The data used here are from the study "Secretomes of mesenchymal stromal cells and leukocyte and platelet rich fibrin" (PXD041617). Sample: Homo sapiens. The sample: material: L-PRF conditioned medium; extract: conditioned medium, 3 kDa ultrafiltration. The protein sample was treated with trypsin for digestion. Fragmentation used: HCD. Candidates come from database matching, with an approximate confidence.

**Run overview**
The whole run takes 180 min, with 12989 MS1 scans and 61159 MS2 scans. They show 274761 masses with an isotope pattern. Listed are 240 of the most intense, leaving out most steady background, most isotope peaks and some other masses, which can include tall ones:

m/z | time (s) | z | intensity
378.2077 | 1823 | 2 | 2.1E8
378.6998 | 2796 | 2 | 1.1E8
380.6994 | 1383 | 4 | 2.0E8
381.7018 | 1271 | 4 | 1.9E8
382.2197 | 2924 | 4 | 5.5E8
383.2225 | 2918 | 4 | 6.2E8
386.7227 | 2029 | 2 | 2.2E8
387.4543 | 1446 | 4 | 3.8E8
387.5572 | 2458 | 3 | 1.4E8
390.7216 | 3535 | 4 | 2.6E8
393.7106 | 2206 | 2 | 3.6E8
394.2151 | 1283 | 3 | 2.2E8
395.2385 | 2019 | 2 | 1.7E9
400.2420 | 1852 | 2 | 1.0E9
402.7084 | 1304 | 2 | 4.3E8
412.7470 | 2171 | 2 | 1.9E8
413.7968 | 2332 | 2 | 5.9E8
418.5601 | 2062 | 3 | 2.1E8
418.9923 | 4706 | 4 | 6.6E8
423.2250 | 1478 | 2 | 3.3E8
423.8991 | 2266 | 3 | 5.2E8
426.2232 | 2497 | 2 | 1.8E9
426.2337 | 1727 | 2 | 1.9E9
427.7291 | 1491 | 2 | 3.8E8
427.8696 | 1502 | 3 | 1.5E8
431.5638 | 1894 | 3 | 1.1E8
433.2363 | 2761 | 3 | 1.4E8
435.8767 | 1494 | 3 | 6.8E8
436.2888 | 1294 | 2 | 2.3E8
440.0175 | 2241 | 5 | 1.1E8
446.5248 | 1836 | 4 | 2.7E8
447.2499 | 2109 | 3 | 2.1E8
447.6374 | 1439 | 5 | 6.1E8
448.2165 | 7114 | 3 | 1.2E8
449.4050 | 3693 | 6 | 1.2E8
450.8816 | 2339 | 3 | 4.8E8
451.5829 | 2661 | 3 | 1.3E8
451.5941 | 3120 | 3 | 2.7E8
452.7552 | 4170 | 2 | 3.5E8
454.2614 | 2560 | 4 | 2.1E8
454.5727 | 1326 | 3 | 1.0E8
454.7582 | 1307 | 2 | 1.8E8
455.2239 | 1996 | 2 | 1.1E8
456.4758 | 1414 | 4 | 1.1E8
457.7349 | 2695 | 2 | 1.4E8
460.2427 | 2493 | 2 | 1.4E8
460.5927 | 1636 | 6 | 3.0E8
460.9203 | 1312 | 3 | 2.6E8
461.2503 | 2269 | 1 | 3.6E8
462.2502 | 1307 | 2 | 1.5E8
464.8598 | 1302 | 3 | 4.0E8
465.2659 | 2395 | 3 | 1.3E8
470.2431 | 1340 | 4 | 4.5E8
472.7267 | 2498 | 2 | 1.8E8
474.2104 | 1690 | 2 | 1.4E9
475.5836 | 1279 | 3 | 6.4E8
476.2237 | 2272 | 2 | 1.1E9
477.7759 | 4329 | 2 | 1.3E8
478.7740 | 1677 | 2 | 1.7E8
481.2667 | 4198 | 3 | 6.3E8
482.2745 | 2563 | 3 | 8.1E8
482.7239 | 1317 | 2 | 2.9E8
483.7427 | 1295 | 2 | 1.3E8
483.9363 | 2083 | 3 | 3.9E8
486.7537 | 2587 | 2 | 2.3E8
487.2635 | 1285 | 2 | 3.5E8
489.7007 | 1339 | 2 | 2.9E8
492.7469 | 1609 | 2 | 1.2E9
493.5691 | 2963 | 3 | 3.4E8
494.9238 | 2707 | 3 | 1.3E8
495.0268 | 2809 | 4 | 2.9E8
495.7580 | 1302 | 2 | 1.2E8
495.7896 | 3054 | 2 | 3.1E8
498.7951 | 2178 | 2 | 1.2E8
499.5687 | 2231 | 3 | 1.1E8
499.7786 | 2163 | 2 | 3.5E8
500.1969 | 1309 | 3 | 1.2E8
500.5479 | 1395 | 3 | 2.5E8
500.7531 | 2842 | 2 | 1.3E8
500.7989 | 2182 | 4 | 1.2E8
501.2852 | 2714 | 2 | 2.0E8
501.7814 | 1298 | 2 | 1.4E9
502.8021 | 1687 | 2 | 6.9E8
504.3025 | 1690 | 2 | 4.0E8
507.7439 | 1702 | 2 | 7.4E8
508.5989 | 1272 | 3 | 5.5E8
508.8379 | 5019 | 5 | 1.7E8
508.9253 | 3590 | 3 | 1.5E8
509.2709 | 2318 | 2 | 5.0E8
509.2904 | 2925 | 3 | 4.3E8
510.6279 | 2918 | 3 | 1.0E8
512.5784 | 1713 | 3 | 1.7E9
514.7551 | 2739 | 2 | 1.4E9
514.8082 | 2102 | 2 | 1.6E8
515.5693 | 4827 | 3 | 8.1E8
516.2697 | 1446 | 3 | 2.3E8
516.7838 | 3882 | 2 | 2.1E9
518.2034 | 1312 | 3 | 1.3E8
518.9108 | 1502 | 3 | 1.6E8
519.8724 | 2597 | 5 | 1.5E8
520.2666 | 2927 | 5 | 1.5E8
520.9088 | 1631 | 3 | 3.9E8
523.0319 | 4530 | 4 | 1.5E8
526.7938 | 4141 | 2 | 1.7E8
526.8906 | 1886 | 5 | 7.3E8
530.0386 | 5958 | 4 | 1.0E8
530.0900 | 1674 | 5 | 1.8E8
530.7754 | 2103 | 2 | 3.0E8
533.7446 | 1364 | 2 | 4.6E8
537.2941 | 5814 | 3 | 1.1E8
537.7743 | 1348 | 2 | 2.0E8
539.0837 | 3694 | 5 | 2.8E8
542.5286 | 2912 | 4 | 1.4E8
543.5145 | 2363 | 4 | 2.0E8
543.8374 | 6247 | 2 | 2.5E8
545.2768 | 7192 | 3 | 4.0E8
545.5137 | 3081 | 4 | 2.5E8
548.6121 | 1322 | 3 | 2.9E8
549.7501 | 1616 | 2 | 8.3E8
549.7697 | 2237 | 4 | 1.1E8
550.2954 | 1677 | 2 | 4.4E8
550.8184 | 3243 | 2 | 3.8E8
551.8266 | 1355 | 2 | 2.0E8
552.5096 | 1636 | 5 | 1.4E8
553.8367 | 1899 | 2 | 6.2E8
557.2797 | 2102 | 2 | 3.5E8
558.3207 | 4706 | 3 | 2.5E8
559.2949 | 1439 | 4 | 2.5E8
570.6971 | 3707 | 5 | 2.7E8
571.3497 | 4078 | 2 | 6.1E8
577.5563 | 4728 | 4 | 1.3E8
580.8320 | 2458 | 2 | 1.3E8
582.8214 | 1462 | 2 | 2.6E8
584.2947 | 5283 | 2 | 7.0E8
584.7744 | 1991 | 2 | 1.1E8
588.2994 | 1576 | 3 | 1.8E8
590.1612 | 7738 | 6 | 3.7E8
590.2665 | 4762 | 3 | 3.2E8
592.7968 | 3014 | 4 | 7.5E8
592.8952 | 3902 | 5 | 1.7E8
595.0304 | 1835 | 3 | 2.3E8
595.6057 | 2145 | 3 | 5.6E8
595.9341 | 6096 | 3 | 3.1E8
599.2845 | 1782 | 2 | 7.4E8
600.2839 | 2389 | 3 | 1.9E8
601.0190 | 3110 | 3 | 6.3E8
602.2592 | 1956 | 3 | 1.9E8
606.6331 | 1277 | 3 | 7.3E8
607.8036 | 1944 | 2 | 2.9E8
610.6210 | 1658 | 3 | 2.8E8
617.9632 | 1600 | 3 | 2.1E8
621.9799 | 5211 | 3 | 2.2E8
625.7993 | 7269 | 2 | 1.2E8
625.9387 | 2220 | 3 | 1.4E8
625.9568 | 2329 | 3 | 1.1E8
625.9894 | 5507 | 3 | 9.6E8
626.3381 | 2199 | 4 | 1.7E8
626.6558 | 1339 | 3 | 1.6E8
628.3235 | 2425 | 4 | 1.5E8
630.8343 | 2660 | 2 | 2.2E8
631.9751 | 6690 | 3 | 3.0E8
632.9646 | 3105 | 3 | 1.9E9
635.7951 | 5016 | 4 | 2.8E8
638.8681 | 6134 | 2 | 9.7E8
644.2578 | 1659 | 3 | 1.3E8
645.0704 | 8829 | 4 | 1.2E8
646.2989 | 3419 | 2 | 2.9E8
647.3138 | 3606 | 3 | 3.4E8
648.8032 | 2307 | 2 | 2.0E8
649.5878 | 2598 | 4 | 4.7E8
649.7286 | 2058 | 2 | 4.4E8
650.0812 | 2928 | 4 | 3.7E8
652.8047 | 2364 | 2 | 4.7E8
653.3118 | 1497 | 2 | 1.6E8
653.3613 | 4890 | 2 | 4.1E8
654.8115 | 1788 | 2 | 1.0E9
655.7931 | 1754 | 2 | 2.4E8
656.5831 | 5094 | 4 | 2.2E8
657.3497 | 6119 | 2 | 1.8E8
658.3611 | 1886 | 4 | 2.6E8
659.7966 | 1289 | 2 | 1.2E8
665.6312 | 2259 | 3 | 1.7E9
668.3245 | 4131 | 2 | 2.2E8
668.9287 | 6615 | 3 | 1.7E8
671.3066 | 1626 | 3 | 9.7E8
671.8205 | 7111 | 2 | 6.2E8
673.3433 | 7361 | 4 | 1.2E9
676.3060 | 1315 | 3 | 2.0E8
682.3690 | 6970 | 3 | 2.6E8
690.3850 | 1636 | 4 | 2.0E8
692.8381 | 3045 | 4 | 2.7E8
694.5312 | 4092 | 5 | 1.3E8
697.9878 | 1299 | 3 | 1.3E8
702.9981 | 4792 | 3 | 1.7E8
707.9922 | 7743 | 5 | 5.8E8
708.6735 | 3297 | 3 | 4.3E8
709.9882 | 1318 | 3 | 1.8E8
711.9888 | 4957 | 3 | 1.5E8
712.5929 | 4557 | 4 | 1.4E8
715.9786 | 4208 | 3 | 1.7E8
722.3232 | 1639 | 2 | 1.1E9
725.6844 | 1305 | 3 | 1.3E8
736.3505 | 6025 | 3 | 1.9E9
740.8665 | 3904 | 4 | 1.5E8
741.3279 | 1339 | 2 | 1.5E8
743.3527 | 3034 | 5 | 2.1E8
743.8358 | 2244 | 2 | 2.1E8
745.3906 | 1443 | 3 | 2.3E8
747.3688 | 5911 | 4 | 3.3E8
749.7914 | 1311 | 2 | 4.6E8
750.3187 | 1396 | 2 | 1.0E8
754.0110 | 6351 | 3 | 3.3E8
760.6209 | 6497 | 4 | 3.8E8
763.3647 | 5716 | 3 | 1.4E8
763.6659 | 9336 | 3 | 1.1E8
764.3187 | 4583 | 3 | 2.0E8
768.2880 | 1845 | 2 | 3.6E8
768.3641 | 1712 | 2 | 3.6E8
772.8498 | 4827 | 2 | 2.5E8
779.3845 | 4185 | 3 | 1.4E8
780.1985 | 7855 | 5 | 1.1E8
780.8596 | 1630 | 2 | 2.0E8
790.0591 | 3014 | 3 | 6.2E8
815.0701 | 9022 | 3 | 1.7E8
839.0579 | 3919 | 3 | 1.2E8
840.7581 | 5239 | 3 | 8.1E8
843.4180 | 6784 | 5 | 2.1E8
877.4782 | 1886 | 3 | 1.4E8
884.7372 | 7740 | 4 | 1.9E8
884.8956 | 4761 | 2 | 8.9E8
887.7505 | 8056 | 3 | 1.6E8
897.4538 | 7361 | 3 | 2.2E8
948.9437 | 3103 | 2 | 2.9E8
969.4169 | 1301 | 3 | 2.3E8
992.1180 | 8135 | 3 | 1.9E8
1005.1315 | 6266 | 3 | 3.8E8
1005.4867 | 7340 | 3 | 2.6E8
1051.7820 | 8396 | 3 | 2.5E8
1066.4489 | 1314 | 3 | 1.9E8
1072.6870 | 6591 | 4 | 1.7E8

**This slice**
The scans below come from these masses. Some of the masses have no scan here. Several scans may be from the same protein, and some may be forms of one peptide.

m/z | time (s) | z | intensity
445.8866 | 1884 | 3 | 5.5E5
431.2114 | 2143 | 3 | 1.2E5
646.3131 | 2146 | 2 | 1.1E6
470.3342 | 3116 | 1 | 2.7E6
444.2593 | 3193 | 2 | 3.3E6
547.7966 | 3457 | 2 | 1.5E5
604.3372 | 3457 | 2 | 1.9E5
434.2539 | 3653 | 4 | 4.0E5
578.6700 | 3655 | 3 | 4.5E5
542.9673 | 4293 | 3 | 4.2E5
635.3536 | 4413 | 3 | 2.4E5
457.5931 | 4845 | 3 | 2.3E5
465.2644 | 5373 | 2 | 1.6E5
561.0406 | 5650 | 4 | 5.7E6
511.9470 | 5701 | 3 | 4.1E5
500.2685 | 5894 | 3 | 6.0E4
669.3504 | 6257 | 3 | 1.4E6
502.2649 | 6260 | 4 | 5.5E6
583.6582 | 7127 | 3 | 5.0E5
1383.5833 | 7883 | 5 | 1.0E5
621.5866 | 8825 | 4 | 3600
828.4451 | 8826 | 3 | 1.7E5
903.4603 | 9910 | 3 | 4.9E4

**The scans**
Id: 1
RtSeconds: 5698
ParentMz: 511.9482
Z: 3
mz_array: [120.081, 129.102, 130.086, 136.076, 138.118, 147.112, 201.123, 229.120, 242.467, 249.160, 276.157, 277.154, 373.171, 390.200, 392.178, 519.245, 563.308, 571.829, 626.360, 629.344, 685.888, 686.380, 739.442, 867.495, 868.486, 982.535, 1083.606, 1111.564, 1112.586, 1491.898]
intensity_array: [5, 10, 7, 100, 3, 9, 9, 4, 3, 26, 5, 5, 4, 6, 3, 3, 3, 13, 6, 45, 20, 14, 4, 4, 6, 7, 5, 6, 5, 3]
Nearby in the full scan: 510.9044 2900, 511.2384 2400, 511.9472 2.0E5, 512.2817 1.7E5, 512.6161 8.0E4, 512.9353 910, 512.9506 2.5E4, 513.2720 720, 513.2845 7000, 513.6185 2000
Peak labels: y1-H2O (129.102), y1-NH3 (130.086), Imm-Y (136.076), y1 (147.112), int. LD-CO (201.123), int. LD (229.120), a2 (249.160), y2 (276.157), b2 (277.154), y3-NH3 (373.171), y3 (390.200), b3 (392.178), y4 (519.245), y9-NH3^2 (563.308), y9^2 (571.829), y10^2 (629.344), y11^2 (685.888)
Ranking:
* YLDLQRILENEK, probability 99%
Source protein: Tubulin-specific chaperone A (TBCA, O75347)

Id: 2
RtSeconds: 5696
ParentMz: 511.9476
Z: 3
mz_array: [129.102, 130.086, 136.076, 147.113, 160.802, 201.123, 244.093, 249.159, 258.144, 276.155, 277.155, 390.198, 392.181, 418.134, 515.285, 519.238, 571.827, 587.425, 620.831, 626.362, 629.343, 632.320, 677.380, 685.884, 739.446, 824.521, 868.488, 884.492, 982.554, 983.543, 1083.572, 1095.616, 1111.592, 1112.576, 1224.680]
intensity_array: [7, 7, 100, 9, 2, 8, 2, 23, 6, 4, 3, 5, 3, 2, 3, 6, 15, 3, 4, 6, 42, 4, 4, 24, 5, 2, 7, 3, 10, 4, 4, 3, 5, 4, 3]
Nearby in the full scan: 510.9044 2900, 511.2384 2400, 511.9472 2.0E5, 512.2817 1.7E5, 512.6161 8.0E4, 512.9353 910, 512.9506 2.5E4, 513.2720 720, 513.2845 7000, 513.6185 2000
Same precursor as scan 1 and at about the same time. Recurring here: scan 1's b3, y1, y2, y3, y4, y9^2, y10^2 and y11^2.
Peak labels: y1-H2O (129.102), y1-NH3 (130.086), Imm-Y (136.076), y1 (147.113), int. EN (244.093), a2 (249.159), y2-H2O (258.144), y2 (276.155), b2 (277.155), y3 (390.198), b3 (392.181), y8^2 (515.285), y4 (519.238), y9^2 (571.827), b10-H2O^2 (620.831), y10^2 (629.343), y5 (632.320), y11^2 (685.884), b7-H2O (884.492)
Ranking:
* YLDLQRILENEK, probability 99%
Source protein: Tubulin-specific chaperone A (TBCA, O75347)

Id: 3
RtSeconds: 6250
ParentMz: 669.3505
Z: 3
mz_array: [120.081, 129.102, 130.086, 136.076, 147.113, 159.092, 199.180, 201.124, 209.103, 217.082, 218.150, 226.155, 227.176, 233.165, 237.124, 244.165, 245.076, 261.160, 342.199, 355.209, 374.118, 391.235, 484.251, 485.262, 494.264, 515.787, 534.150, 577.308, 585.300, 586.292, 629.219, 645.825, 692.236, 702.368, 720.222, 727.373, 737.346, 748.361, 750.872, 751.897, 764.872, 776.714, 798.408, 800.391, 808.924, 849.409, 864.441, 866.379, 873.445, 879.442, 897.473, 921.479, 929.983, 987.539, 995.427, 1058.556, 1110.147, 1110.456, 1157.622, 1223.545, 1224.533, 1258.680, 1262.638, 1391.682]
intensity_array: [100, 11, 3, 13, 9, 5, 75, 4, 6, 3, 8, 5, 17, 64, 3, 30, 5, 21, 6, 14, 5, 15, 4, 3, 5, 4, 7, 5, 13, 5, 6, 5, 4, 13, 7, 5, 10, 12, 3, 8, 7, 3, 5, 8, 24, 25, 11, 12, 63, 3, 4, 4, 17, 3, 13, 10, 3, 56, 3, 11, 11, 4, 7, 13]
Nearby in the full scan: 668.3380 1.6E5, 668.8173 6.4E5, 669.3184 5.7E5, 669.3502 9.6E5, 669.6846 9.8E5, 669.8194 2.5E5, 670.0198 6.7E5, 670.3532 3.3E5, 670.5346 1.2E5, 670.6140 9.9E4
Peak labels: Imm-F (120.081), y1-H2O (129.102), y1-NH3 (130.086), Imm-Y (136.076), y1 (147.113), y2-NH3 (201.124), int. HA (209.103), y2 (218.150), a2 (233.165), b2 (261.160), y3 (355.209), y4 (484.251), b8-H2O^2 (485.262), b8^2 (494.264), y5 (585.300), b5-NH3 (586.292), y11^2 (645.825), y12^2 (702.368), y6 (748.361), y13^2 (751.897), y14^2 (808.924), y7 (849.409), y15-H2O^2 (864.441), y15^2 (873.445), y16^2 (929.983), b9 (1058.556), b10 (1157.622), b11 (1258.680)
Ranking:
* FLENVIRDAVTYTEHAK, probability 99%
Source protein: Histone H4 (H4C1, P62805)

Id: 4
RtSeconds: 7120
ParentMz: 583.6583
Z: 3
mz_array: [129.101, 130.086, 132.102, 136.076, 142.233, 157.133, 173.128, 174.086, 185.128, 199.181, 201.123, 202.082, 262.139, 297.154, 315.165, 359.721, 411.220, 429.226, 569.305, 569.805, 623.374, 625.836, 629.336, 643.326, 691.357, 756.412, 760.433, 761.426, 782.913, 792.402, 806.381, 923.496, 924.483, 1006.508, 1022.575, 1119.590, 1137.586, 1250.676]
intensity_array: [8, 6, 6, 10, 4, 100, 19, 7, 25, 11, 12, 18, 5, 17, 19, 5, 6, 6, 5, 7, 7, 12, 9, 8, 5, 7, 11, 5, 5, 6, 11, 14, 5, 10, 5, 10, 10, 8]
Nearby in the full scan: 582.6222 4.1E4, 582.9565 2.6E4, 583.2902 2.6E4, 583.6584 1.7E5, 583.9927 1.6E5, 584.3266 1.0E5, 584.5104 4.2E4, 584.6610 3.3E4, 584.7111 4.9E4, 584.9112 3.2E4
Peak labels: y1 (132.102), Imm-Y (136.076), a2 (157.133), int. SI-CO (173.128), int. NS-CO (174.086), b2 (185.128), int. SI (201.123), int. NS (202.082), int. LNS-H2O (297.154), int. LNS (315.165), int. YHK (429.226), y9^2 (569.305), y5 (623.374), y10^2 (625.836), y6 (760.433), y13^2 (782.913), y7 (923.496), y8 (1022.575), y9-H2O (1119.590), y9 (1137.586), y10 (1250.676)
Ranking:
* ALNSIIDVYHKYSLI, probability 99%
Source protein: Protein S100-A8 (S100A8, P05109)

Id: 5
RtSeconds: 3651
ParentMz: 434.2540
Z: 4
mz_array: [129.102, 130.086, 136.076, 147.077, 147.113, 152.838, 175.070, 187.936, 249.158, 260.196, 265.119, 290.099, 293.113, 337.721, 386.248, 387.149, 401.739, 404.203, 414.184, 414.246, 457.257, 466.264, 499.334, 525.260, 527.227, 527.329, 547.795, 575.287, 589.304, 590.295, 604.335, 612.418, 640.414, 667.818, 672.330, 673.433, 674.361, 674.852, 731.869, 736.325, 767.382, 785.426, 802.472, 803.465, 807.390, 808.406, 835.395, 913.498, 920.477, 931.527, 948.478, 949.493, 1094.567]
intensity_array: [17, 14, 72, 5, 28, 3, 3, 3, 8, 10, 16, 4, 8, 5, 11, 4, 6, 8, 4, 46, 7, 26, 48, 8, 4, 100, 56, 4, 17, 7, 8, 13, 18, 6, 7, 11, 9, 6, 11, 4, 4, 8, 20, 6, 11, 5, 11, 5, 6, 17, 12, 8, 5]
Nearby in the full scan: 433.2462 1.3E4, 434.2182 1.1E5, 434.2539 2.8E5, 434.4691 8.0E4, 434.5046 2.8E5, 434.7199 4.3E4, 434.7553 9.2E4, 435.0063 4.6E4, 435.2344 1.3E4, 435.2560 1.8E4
Peak labels: y1-H2O (129.102), y1-NH3 (130.086), Imm-Y (136.076), y1 (147.113), y2 (260.196), int. YE-CO (265.119), int. YE (293.113), a4 (386.248), y7^2 (401.739), b4 (414.246), y8-H2O^2 (457.257), y8^2 (466.264), a5 (499.334), b5 (527.329), y9^2 (547.795), y10^2 (604.335), a6 (612.418), b6 (640.414), y6 (673.433), b14-H2O^2 (785.426), y7 (802.472), b7 (803.465), y8-H2O (913.498), y8 (931.527), y9 (1094.567)
Ranking:
* RISGLIYEETRGVLK, probability 99%
Source protein: Histone H4 (H4C1, P62805)

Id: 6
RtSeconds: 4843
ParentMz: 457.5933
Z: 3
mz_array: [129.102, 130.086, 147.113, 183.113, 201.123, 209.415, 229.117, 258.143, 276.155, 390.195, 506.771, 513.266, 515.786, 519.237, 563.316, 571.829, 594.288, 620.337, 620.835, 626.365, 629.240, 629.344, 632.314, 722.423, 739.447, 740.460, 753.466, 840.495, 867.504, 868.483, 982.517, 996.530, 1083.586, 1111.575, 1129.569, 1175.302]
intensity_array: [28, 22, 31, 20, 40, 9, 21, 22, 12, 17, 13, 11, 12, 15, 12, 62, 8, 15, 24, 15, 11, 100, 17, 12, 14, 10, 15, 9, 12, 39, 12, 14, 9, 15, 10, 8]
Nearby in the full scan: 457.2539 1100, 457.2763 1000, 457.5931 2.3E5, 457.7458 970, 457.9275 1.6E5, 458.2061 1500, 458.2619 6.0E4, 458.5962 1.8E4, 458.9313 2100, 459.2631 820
Against scan 2, the neutral mass is about 163.06 Da lighter. Shared peaks include scan 2's y1, y2, y3, y4, y5, y9^2 and y10^2. Shifted by that mass: scan 2's b3 to 229.117 (b2 here).
Peak labels: y1-H2O (129.102), y1-NH3 (130.086), y1 (147.113), a2 (201.123), b2 (229.117), y2-H2O (258.143), y2 (276.155), y3 (390.195), y8-NH3^2 (506.771), y4 (519.237), y9-NH3^2 (563.316), y9^2 (571.829), y10-H2O^2 (620.337), y10-NH3^2 (620.835), b5 (626.365), y10^2 (629.344), y5 (632.314), b6-NH3 (722.423), b6 (739.447)
Ranking:
* LDLQRILENEK, probability 99%
Source protein: Tubulin-specific chaperone A (TBCA, O75347)

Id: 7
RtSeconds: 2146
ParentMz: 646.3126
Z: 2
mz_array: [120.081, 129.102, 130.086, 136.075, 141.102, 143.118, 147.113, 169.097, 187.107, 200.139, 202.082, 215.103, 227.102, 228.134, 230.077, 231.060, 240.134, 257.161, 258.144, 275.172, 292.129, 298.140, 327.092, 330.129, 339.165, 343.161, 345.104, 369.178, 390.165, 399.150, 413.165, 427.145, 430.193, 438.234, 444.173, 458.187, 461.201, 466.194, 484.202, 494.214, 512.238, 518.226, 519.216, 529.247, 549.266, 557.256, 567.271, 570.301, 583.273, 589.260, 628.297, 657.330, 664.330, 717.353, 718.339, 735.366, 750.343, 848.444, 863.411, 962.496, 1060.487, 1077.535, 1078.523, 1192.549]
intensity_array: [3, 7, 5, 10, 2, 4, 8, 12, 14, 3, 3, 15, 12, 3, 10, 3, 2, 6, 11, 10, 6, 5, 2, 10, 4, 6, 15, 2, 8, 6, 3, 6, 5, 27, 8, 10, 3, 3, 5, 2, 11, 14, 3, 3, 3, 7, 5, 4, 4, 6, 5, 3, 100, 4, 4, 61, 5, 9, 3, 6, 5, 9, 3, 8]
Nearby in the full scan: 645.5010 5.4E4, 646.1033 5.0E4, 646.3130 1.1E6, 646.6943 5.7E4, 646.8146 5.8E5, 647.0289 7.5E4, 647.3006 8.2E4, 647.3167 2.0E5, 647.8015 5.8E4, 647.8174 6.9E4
Peak labels: y1-H2O (129.102), y1-NH3 (130.086), Imm-Y (136.075), int. AP-CO (141.102), y1 (147.113), int. AP (169.097), a2 (187.107), int. NL-CO (200.139), int. DN-CO (202.082), b2 (215.103), int. PE (227.102), int. NL (228.134), int. DN (230.077), int. DD (231.060), y2-H2O (257.161), y2-NH3 (258.144), y2 (275.172), int. YQ (292.129), int. APE (298.140), b3 (330.129), int. DNL (343.161), int. DDN (345.104), int. PEY (390.165), b4-NH3 (427.145), y3 (438.234), b4 (444.173), int. DDNL (458.187), int. APEY (461.201), int. PEYQ (518.226), y4-H2O (549.266), b5 (557.256), y4 (567.271), b6 (628.297), y5 (664.330), y6-H2O (717.353), y6-NH3 (718.339), y6 (735.366), y7 (848.444), y8 (962.496), y9-NH3 (1060.487), y9 (1077.535), y10 (1192.549)
Ranking:
* VDDNLAPEYQK, probability 99%
Source protein: Ras GTPase-activating-like protein IQGAP2 (IQGAP2, Q13576)

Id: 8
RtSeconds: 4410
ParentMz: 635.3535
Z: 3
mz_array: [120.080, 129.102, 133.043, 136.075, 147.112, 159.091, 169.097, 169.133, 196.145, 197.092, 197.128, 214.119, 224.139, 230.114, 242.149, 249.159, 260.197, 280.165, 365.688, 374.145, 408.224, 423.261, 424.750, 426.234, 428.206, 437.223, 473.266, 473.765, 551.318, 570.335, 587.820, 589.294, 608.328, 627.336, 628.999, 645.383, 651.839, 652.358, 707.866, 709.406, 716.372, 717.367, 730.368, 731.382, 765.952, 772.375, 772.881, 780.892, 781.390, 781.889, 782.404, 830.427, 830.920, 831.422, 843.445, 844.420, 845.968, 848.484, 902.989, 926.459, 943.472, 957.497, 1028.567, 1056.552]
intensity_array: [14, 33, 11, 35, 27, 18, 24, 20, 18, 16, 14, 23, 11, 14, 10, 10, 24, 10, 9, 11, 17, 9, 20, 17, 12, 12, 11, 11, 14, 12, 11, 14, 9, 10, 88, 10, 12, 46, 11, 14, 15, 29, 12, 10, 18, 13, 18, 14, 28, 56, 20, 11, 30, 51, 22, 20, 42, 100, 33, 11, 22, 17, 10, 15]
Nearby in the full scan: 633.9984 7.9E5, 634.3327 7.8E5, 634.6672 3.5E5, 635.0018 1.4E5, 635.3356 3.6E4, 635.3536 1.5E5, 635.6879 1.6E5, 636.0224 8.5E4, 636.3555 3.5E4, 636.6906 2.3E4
Peak labels: y1-H2O (129.102), Imm-C(cam) (133.043), Imm-Y (136.075), y1 (147.112), b2-NH3 (197.092), b2 (214.119), y2 (260.197), b3 (374.145), y3 (423.261), y7^2 (424.750), int. PVTQ (426.234), b7-NH3^2 (428.206), y4 (551.318), int. PVTQY (589.294), y11^2 (645.383), y5 (652.358), y12^2 (709.406), y13^2 (765.952), y14^2 (845.968), y7 (848.484), y15^2 (902.989), b8-NH3 (926.459), b8 (943.472), a9 (1028.567), b9 (1056.552)
Ranking:
* VNC(cam)LQTRAIPVTQYLK, probability 99%
Source protein: Afamin (AFM, P43652)

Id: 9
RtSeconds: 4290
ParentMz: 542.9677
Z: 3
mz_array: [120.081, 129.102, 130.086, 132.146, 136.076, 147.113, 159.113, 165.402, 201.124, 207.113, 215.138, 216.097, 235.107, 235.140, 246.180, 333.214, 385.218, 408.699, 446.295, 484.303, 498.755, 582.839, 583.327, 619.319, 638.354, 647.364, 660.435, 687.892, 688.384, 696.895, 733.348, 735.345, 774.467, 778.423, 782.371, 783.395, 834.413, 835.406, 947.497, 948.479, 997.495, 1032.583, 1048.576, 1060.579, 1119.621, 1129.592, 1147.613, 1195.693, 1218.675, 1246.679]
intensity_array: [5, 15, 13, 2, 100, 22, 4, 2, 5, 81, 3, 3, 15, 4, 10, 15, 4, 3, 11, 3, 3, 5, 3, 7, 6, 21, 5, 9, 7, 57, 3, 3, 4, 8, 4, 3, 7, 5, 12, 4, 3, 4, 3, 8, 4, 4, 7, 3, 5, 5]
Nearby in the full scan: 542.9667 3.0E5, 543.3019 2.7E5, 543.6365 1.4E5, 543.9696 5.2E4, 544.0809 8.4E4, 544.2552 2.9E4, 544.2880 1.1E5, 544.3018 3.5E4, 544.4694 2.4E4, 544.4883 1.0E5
Peak labels: y1-H2O (129.102), y1-NH3 (130.086), Imm-Y (136.076), y1 (147.113), int. LS (201.124), a2 (207.113), y4-NH3^2 (215.138), int. NT (216.097), b2 (235.107), y2 (246.180), y3 (333.214), int. VER (385.218), y4 (446.295), y10^2 (582.839), b5 (619.319), y11-H2O^2 (638.354), y11^2 (647.364), y6 (660.435), y12-H2O^2 (687.892), y12-NH3^2 (688.384), y12^2 (696.895), y7 (774.467), y13^2 (778.423), b6 (782.371), b7-H2O (835.406)
Ranking:
* AYVERYANTLLSVK, probability 99%
Source protein: Ras GTPase-activating-like protein IQGAP2 (IQGAP2, Q13576)

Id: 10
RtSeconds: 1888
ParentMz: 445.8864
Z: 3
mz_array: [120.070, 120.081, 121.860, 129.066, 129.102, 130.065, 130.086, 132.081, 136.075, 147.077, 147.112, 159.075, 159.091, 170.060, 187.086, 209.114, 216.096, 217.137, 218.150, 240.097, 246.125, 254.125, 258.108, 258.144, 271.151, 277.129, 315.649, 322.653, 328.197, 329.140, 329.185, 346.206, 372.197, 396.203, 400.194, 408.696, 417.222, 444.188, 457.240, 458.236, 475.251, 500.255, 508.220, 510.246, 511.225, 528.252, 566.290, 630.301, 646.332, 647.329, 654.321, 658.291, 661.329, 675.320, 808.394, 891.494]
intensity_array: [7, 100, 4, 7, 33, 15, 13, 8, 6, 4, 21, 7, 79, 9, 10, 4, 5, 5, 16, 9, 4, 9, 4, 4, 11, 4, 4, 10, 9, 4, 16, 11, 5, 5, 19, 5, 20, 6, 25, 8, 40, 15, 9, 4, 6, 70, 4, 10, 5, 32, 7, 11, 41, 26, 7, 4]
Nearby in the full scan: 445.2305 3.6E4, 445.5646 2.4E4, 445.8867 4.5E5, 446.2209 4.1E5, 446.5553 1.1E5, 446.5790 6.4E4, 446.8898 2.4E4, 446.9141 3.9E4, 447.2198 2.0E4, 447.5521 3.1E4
Peak labels: Imm-F (120.081), y1-H2O (129.102), y1-NH3 (130.086), y1 (147.112), Imm-W (159.091), y2 (218.150), int. EQ-H2O (240.097), b2-NH3 (254.125), int. EQ (258.108), b2 (271.151), y5-NH3^2 (322.653), y3-H2O (328.197), y3-NH3 (329.185), y3 (346.206), a3 (372.197), b3 (400.194), int. WEQ (444.188), y4-H2O (457.240), y4 (475.251), a4 (500.255), b4-H2O (510.246), b4-NH3 (511.225), b4 (528.252), a5 (647.329), b5-NH3 (658.291), y5 (661.329), b5 (675.320), y6 (808.394)
Ranking:
* NREQFWEQAK, probability 99%
Source protein: Drebrin (DBN1, Q16643)

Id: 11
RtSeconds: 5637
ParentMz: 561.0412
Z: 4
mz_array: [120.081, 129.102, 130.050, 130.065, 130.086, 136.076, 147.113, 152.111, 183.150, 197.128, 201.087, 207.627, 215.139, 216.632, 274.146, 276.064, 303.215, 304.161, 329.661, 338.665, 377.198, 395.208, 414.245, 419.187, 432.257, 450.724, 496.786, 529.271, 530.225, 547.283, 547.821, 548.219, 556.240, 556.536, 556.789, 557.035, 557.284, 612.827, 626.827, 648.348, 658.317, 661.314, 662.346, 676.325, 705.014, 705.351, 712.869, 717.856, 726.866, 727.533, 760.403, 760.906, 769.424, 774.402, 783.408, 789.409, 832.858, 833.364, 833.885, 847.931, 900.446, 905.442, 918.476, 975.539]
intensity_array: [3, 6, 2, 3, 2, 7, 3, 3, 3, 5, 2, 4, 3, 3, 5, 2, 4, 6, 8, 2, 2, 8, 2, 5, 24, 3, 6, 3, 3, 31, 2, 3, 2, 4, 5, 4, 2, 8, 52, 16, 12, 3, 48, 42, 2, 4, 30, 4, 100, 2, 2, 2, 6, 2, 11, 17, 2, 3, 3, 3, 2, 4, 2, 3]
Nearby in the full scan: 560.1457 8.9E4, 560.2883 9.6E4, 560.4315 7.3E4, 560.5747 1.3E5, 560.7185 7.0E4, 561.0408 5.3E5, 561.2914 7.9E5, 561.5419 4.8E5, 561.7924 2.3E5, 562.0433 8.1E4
Peak labels: Imm-F (120.081), y1-H2O (129.102), y1-NH3 (130.086), y1 (147.113), y3^2 (197.128), int. TL (215.139), b5-H2O (529.271), b5 (547.283), precursor-H2O^4 (556.536), precursor-NH3^4 (556.789), precursor-NH3^4 13C (557.035), precursor-NH3^4 13C2 (557.284), b6-H2O (658.317), b6 (676.325), y13-H2O^2 (717.856), y13^2 (726.866), y14-H2O^2 (774.402), y14^2 (783.408), b7 (789.409), y15^2 (847.931), y8-NH3 (905.442)
Ranking:
* (cam)-FGATLEIVTDKSQEGSQFVK, probability 30%
* none of these, probability 70%
Source protein: Eukaryotic peptide chain release factor subunit 1 (ETF1, P62495), if the peptide is right

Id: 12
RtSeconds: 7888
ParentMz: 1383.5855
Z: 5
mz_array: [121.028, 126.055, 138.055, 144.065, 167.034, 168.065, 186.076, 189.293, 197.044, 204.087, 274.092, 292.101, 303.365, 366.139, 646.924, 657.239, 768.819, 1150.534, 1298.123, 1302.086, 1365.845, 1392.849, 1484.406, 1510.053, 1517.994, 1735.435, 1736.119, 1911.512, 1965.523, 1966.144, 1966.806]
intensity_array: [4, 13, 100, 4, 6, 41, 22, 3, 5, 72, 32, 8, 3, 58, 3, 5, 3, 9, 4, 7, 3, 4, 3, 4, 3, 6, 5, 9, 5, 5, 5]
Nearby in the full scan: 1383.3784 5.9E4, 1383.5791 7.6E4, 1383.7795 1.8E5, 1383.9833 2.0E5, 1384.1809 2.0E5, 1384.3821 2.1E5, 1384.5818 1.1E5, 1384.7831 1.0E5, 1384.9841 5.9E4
Peak labels: none made
Ranking: not identified

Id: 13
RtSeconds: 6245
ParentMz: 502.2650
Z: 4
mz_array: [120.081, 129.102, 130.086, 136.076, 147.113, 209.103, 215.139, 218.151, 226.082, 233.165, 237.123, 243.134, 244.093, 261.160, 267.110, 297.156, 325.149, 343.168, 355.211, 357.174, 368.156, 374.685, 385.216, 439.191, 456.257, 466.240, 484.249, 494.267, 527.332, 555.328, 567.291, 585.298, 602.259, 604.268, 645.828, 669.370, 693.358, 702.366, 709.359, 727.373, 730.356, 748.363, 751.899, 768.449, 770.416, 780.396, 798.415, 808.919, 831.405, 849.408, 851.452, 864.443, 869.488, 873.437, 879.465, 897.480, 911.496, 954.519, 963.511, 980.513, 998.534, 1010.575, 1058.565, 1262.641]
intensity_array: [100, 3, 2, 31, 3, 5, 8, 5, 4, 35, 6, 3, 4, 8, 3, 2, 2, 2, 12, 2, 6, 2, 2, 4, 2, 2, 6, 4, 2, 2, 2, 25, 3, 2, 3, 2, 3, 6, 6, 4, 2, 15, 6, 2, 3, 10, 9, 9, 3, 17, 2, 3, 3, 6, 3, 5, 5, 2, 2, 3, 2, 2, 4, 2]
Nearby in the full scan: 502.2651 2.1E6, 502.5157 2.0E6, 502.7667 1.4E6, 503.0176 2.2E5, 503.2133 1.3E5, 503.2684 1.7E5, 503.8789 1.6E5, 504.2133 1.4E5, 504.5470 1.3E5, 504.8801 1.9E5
The same neutral mass as scan 3, in a different charge state and at about the same time. Recurring here: that scan's y5, y6, y7, y11^2, y12^2, y13^2, y14^2 and y15^2.
Peak labels: Imm-F (120.081), y1-H2O (129.102), y1-NH3 (130.086), Imm-Y (136.076), y1 (147.113), int. HA (209.103), int. LE-CO (215.139), y2 (218.151), int. EN-H2O (226.082), a2 (233.165), int. LE (243.134), int. EN (244.093), b2 (261.160), int. EH (267.110), y3 (355.211), int. LEN (357.174), int. TEH (368.156), y6^2 (374.685), int. IRD (385.216), int. TEHA (439.191), int. IRDA (456.257), y4-H2O (466.240), y4 (484.249), b8^2 (494.267), y5-H2O (567.291), y5 (585.298), y11^2 (645.828), y12-H2O^2 (693.358), y12^2 (702.366), y6-H2O (730.356), y6 (748.363), y13^2 (751.899), y14^2 (808.919), y7-H2O (831.405), y7 (849.408), y15-H2O^2 (864.443), y15^2 (873.437), b9 (1058.565)
Ranking:
* FLENVIRDAVTYTEHAK, probability 99%
Source protein: Histone H4 (H4C1, P62805)

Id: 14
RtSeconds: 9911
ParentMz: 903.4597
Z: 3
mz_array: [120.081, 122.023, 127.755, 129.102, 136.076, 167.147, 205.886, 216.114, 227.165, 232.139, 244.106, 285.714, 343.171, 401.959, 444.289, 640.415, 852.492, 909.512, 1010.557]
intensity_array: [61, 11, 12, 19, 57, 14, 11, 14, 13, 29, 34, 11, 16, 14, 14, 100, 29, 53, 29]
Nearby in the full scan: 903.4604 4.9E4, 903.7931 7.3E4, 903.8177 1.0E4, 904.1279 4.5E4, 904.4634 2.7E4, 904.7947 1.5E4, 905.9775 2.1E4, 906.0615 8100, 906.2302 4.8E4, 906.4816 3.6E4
Peak labels: Imm-F (120.081), Imm-Y (136.076), a2 (216.114), y2 (232.139), b2 (244.106), b3 (343.171), y4 (444.289), y6 (640.415), y8 (852.492), y9 (909.512), y10 (1010.557)
Ranking:
* GWVWNQFFVIEEYTGPDPVLVGR, probability 90%
Source protein: Cadherin-11 (CDH11, P55287)

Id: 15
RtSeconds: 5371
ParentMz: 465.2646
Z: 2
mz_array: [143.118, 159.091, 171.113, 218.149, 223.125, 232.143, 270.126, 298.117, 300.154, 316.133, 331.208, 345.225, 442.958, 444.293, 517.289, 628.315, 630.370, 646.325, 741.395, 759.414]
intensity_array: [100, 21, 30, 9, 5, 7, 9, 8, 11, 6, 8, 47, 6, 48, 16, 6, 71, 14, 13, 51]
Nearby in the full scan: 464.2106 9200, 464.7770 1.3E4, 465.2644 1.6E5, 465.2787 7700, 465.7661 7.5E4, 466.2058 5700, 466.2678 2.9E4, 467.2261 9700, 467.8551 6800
Peak labels: a2 (143.118), Imm-W (159.091), b2 (171.113), b3 (300.154), y3 (345.225), y4 (444.293), y5 (630.370), y6 (759.414)
Ranking:
* GLEWVGRI, probability 99%
Source protein: Immunoglobulin heavy variable 3-15 (IGHV3-15, A0A0B4J1V0) (or a close relative)

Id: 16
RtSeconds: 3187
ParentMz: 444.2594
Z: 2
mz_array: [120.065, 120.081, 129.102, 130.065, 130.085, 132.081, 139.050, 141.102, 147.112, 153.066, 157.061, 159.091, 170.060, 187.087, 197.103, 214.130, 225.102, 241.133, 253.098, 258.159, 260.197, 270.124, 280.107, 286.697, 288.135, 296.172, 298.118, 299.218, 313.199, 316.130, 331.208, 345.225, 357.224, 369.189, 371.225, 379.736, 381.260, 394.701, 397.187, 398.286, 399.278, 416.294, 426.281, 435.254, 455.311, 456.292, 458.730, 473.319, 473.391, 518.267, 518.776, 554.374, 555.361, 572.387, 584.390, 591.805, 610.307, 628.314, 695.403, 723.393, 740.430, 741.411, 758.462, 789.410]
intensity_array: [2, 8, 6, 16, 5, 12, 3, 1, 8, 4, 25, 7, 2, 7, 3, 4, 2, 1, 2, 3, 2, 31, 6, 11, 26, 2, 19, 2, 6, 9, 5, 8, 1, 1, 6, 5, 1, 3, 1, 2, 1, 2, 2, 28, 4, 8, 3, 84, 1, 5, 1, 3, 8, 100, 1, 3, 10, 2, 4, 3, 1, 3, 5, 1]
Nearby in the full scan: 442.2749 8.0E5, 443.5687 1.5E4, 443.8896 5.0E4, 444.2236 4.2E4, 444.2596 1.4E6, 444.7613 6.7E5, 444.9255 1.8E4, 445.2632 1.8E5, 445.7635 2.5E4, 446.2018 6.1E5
Peak labels: y1-H2O (129.102), y1-NH3 (130.085), y1 (147.112), Imm-W (159.091), int. GR (214.130), y2 (260.197), y5^2 (286.697), a2 (288.135), b2-H2O (298.118), int. VGR (313.199), b2 (316.130), y6-NH3^2 (371.225), y6^2 (379.736), b3-H2O (397.187), y3-H2O (398.286), y3-NH3 (399.278), y3 (416.294), int. VGRI (426.281), precursor-H2O^2 (435.254), y4-H2O (455.311), y4-NH3 (456.292), y4 (473.319), y5-NH3 (555.361), y5 (572.387), b5-H2O (610.307), b5 (628.314), b6-H2O (723.393), b6 (741.411), y6 (758.462)
Ranking:
* EWVGRIK, probability 99%
Source protein: Immunoglobulin heavy variable 3-15 (IGHV3-15, A0A0B4J1V0)

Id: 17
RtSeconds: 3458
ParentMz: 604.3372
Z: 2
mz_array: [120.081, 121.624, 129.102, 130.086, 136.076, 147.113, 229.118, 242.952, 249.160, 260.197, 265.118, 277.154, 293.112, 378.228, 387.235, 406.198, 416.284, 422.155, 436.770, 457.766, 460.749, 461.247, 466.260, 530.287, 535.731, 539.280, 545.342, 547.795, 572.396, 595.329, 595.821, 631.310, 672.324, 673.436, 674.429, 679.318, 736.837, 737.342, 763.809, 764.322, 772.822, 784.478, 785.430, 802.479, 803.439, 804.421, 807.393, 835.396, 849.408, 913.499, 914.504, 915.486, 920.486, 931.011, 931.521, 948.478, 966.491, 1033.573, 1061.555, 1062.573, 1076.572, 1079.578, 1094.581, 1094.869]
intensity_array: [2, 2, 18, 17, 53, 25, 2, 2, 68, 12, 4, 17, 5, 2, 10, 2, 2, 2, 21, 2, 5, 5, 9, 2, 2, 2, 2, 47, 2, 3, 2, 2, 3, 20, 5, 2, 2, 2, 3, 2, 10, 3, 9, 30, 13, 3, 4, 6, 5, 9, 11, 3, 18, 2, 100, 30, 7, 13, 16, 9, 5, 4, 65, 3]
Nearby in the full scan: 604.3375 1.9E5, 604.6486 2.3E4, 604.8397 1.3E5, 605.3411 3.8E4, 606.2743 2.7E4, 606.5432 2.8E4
Against scan 5, this peptide measures about 526.33 Da lighter. The peaks in common include that scan's y1, y2, y6, y7, y8, y8^2, y9 and y9^2.
Peak labels: y1-H2O (129.102), y1-NH3 (130.086), Imm-Y (136.076), y1 (147.113), a2 (249.160), y2 (260.197), int. YE-CO (265.118), b2 (277.154), int. YE (293.112), b3 (406.198), y4 (416.284), int. YEE (422.155), y8^2 (466.260), y9-NH3^2 (539.280), y9^2 (547.795), precursor-H2O^2 (595.329), precursor-NH3^2 (595.821), y6 (673.436), y7 (802.479), b7 (849.408), a8 (920.486), y8 (931.521), b8 (948.478), a9 (1033.573), b9 (1061.555), y9-H2O (1076.572), y9 (1094.581)
Ranking:
* IYEETRGVLK, probability 99%
Source protein: Histone H4 (H4C1, P62805)

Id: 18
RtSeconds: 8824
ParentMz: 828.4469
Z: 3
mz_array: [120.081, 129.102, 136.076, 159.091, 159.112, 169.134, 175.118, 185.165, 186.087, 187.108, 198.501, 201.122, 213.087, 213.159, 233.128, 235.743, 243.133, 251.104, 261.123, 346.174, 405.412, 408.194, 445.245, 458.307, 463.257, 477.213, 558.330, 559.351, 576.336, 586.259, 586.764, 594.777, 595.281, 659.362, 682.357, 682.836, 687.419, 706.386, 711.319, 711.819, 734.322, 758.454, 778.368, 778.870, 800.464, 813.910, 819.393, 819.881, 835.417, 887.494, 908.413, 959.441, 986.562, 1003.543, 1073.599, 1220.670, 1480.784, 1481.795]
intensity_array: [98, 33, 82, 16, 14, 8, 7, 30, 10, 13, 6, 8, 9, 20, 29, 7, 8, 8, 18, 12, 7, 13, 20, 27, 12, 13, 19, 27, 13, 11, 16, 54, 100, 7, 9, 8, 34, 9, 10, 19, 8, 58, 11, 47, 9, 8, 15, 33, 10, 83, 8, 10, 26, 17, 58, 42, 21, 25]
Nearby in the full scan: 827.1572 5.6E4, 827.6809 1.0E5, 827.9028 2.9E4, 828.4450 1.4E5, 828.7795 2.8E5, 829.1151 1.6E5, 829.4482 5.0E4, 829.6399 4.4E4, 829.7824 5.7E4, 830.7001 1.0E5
Peak labels: Imm-F (120.081), Imm-Y (136.076), int. SV-CO (159.112), y1 (175.118), a2 (185.165), int. GQ (186.087), int. SV (187.108), int. SI (201.122), b2 (213.159), int. PY-CO (233.128), int. LE (243.133), int. YS (251.104), int. PY (261.123), int. PYF (408.194), b4-H2O (445.245), y4 (458.307), b4 (463.257), b5-H2O (558.330), y5 (559.351), b5 (576.336), y6 (687.419), y7 (758.454), b7-H2O (800.464), y8 (887.494), y9 (986.562), b9 (1003.543), y10 (1073.599), y11 (1220.670), y13 (1480.784), y13 13C (1481.795)
Ranking:
* LVYSILEGQPYFSVEAQTGIIR, probability 99%
Source protein: Cadherin-11 (CDH11, P55287)

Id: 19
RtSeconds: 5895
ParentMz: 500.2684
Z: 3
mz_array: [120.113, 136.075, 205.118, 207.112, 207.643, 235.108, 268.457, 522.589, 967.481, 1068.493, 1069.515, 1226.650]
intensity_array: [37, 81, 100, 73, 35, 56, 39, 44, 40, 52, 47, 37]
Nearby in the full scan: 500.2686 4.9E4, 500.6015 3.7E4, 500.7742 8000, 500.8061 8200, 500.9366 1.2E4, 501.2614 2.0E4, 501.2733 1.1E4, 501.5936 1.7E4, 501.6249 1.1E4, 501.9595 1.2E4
Peak labels: Imm-Y (136.075), y2 (205.118), a2 (207.112), b2 (235.108), b8 (967.481), b9 (1068.493)
Ranking:
* AYVERYANTLLSV, probability 80%
* none of these, probability 20%
Source protein: Ras GTPase-activating-like protein IQGAP2 (IQGAP2, Q13576), if the peptide is right

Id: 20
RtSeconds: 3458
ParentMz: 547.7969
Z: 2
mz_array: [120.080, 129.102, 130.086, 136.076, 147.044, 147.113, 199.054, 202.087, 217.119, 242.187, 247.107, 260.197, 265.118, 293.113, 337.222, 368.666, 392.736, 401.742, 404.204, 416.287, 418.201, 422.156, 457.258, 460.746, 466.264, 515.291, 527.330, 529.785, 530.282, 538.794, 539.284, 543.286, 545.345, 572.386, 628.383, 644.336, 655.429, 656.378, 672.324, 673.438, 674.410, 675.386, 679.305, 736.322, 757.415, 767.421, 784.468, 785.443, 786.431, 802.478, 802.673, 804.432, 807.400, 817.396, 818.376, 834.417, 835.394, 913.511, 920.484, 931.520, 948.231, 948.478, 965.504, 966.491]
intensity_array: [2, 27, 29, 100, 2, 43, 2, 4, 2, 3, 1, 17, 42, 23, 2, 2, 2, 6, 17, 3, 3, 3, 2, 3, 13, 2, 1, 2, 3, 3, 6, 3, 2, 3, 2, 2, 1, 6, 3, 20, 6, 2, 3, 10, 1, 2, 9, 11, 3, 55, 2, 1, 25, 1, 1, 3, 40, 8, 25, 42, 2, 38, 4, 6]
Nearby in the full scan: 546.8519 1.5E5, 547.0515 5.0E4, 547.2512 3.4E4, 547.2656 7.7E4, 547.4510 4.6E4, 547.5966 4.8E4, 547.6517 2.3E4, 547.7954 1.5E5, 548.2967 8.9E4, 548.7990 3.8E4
Relative to scan 17, this peptide measures about 113.08 Da lighter. The two peak together, so the shorter may have broken off the longer in the ion source. Shared peaks include that scan's y1, y2, y4, y6, y7, y8 and y8^2. Moved by the same mass: that scan's b3 to 293.113 (b2 here), b7 to 736.322 (b6 here), b8 to 835.394 (b7 here), b9 to 948.478 (b8 here).
Peak labels: y1-H2O (129.102), y1-NH3 (130.086), Imm-Y (136.076), y1 (147.113), y2-H2O (242.187), y2 (260.197), a2 (265.118), b2 (293.113), y6^2 (337.222), b6^2 (368.666), y7-H2O^2 (392.736), y7^2 (401.742), y4 (416.287), b7^2 (418.201), b3 (422.156), y8-H2O^2 (457.258), y8^2 (466.264), precursor-H2O^2 (538.794), precursor-NH3^2 (539.284), y5 (572.386), y6-H2O (655.429), y6 (673.438), b5 (679.305), b6 (736.322), y7-H2O (784.468), y7 (802.478), a7 (807.400), b7 (835.394), y8-H2O (913.511), a8 (920.484), y8 (931.520), b8 (948.478)
Ranking:
* YEETRGVLK, probability 99%
Source protein: Histone H4 (H4C1, P62805)

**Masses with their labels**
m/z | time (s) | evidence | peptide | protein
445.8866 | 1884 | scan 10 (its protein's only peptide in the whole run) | NREQFWEQAK | DBN1 (rests on one peptide)
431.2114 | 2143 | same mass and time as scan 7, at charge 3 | VDDNLAPEYQK | IQGAP2
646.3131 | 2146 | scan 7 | VDDNLAPEYQK | IQGAP2
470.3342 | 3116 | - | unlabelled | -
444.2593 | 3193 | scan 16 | EWVGRIK | IGHV3-15
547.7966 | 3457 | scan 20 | YEETRGVLK | H4C1
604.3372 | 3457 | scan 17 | IYEETRGVLK | H4C1
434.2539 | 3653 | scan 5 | RISGLIYEETRGVLK | H4C1
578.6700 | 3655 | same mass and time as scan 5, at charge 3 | RISGLIYEETRGVLK | H4C1
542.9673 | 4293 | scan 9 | AYVERYANTLLSVK | IQGAP2
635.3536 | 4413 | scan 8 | VNC(cam)LQTRAIPVTQYLK | AFM
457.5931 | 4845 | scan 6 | LDLQRILENEK | TBCA
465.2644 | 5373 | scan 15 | GLEWVGRI | IGHV3-15 (or a close relative)
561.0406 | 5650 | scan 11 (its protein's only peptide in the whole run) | (cam)-FGATLEIVTDKSQEGSQFVK (only a guess) | ETF1, if the peptide is right (rests on one peptide)
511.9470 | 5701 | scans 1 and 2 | YLDLQRILENEK | TBCA
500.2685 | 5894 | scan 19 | AYVERYANTLLSV (uncertain) | IQGAP2, if the peptide is right
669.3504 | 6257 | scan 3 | FLENVIRDAVTYTEHAK | H4C1
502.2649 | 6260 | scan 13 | FLENVIRDAVTYTEHAK | H4C1
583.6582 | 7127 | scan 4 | ALNSIIDVYHKYSLI | S100A8
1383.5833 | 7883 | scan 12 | unlabelled | -
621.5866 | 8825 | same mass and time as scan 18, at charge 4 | LVYSILEGQPYFSVEAQTGIIR | CDH11
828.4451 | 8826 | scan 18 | LVYSILEGQPYFSVEAQTGIIR | CDH11
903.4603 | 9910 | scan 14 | GWVWNQFFVIEEYTGPDPVLVGR | CDH11

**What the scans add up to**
- Scans 1, 2 and 6: 2 peptides of Tubulin-specific chaperone A (TBCA, O75347). These scans cover residues 75-86 of its 108 residues.
- Scans 3, 5, 13, 17 and 20: 4 peptides of Histone H4 (H4C1, P62805). These scans cover residues 46-60 and 62-78 of its 103 residues.
- Scans 7 and 9: 2 peptides of Ras GTPase-activating-like protein IQGAP2 (IQGAP2, Q13576). These scans cover residues 247-257 and 407-420 of its 1575 residues. Scan 19 may belong here too.
- Scans 14 and 18: 2 peptides of Cadherin-11 (CDH11, P55287). These scans cover residues 54-76 and 197-218 of its 796 residues.
- Scans 15 and 16: 2 peptides of Immunoglobulin heavy variable 3-15 (IGHV3-15, A0A0B4J1V0). These scans cover residues 63-71 of its 119 residues. 1 of the peptides could also come from a close relative.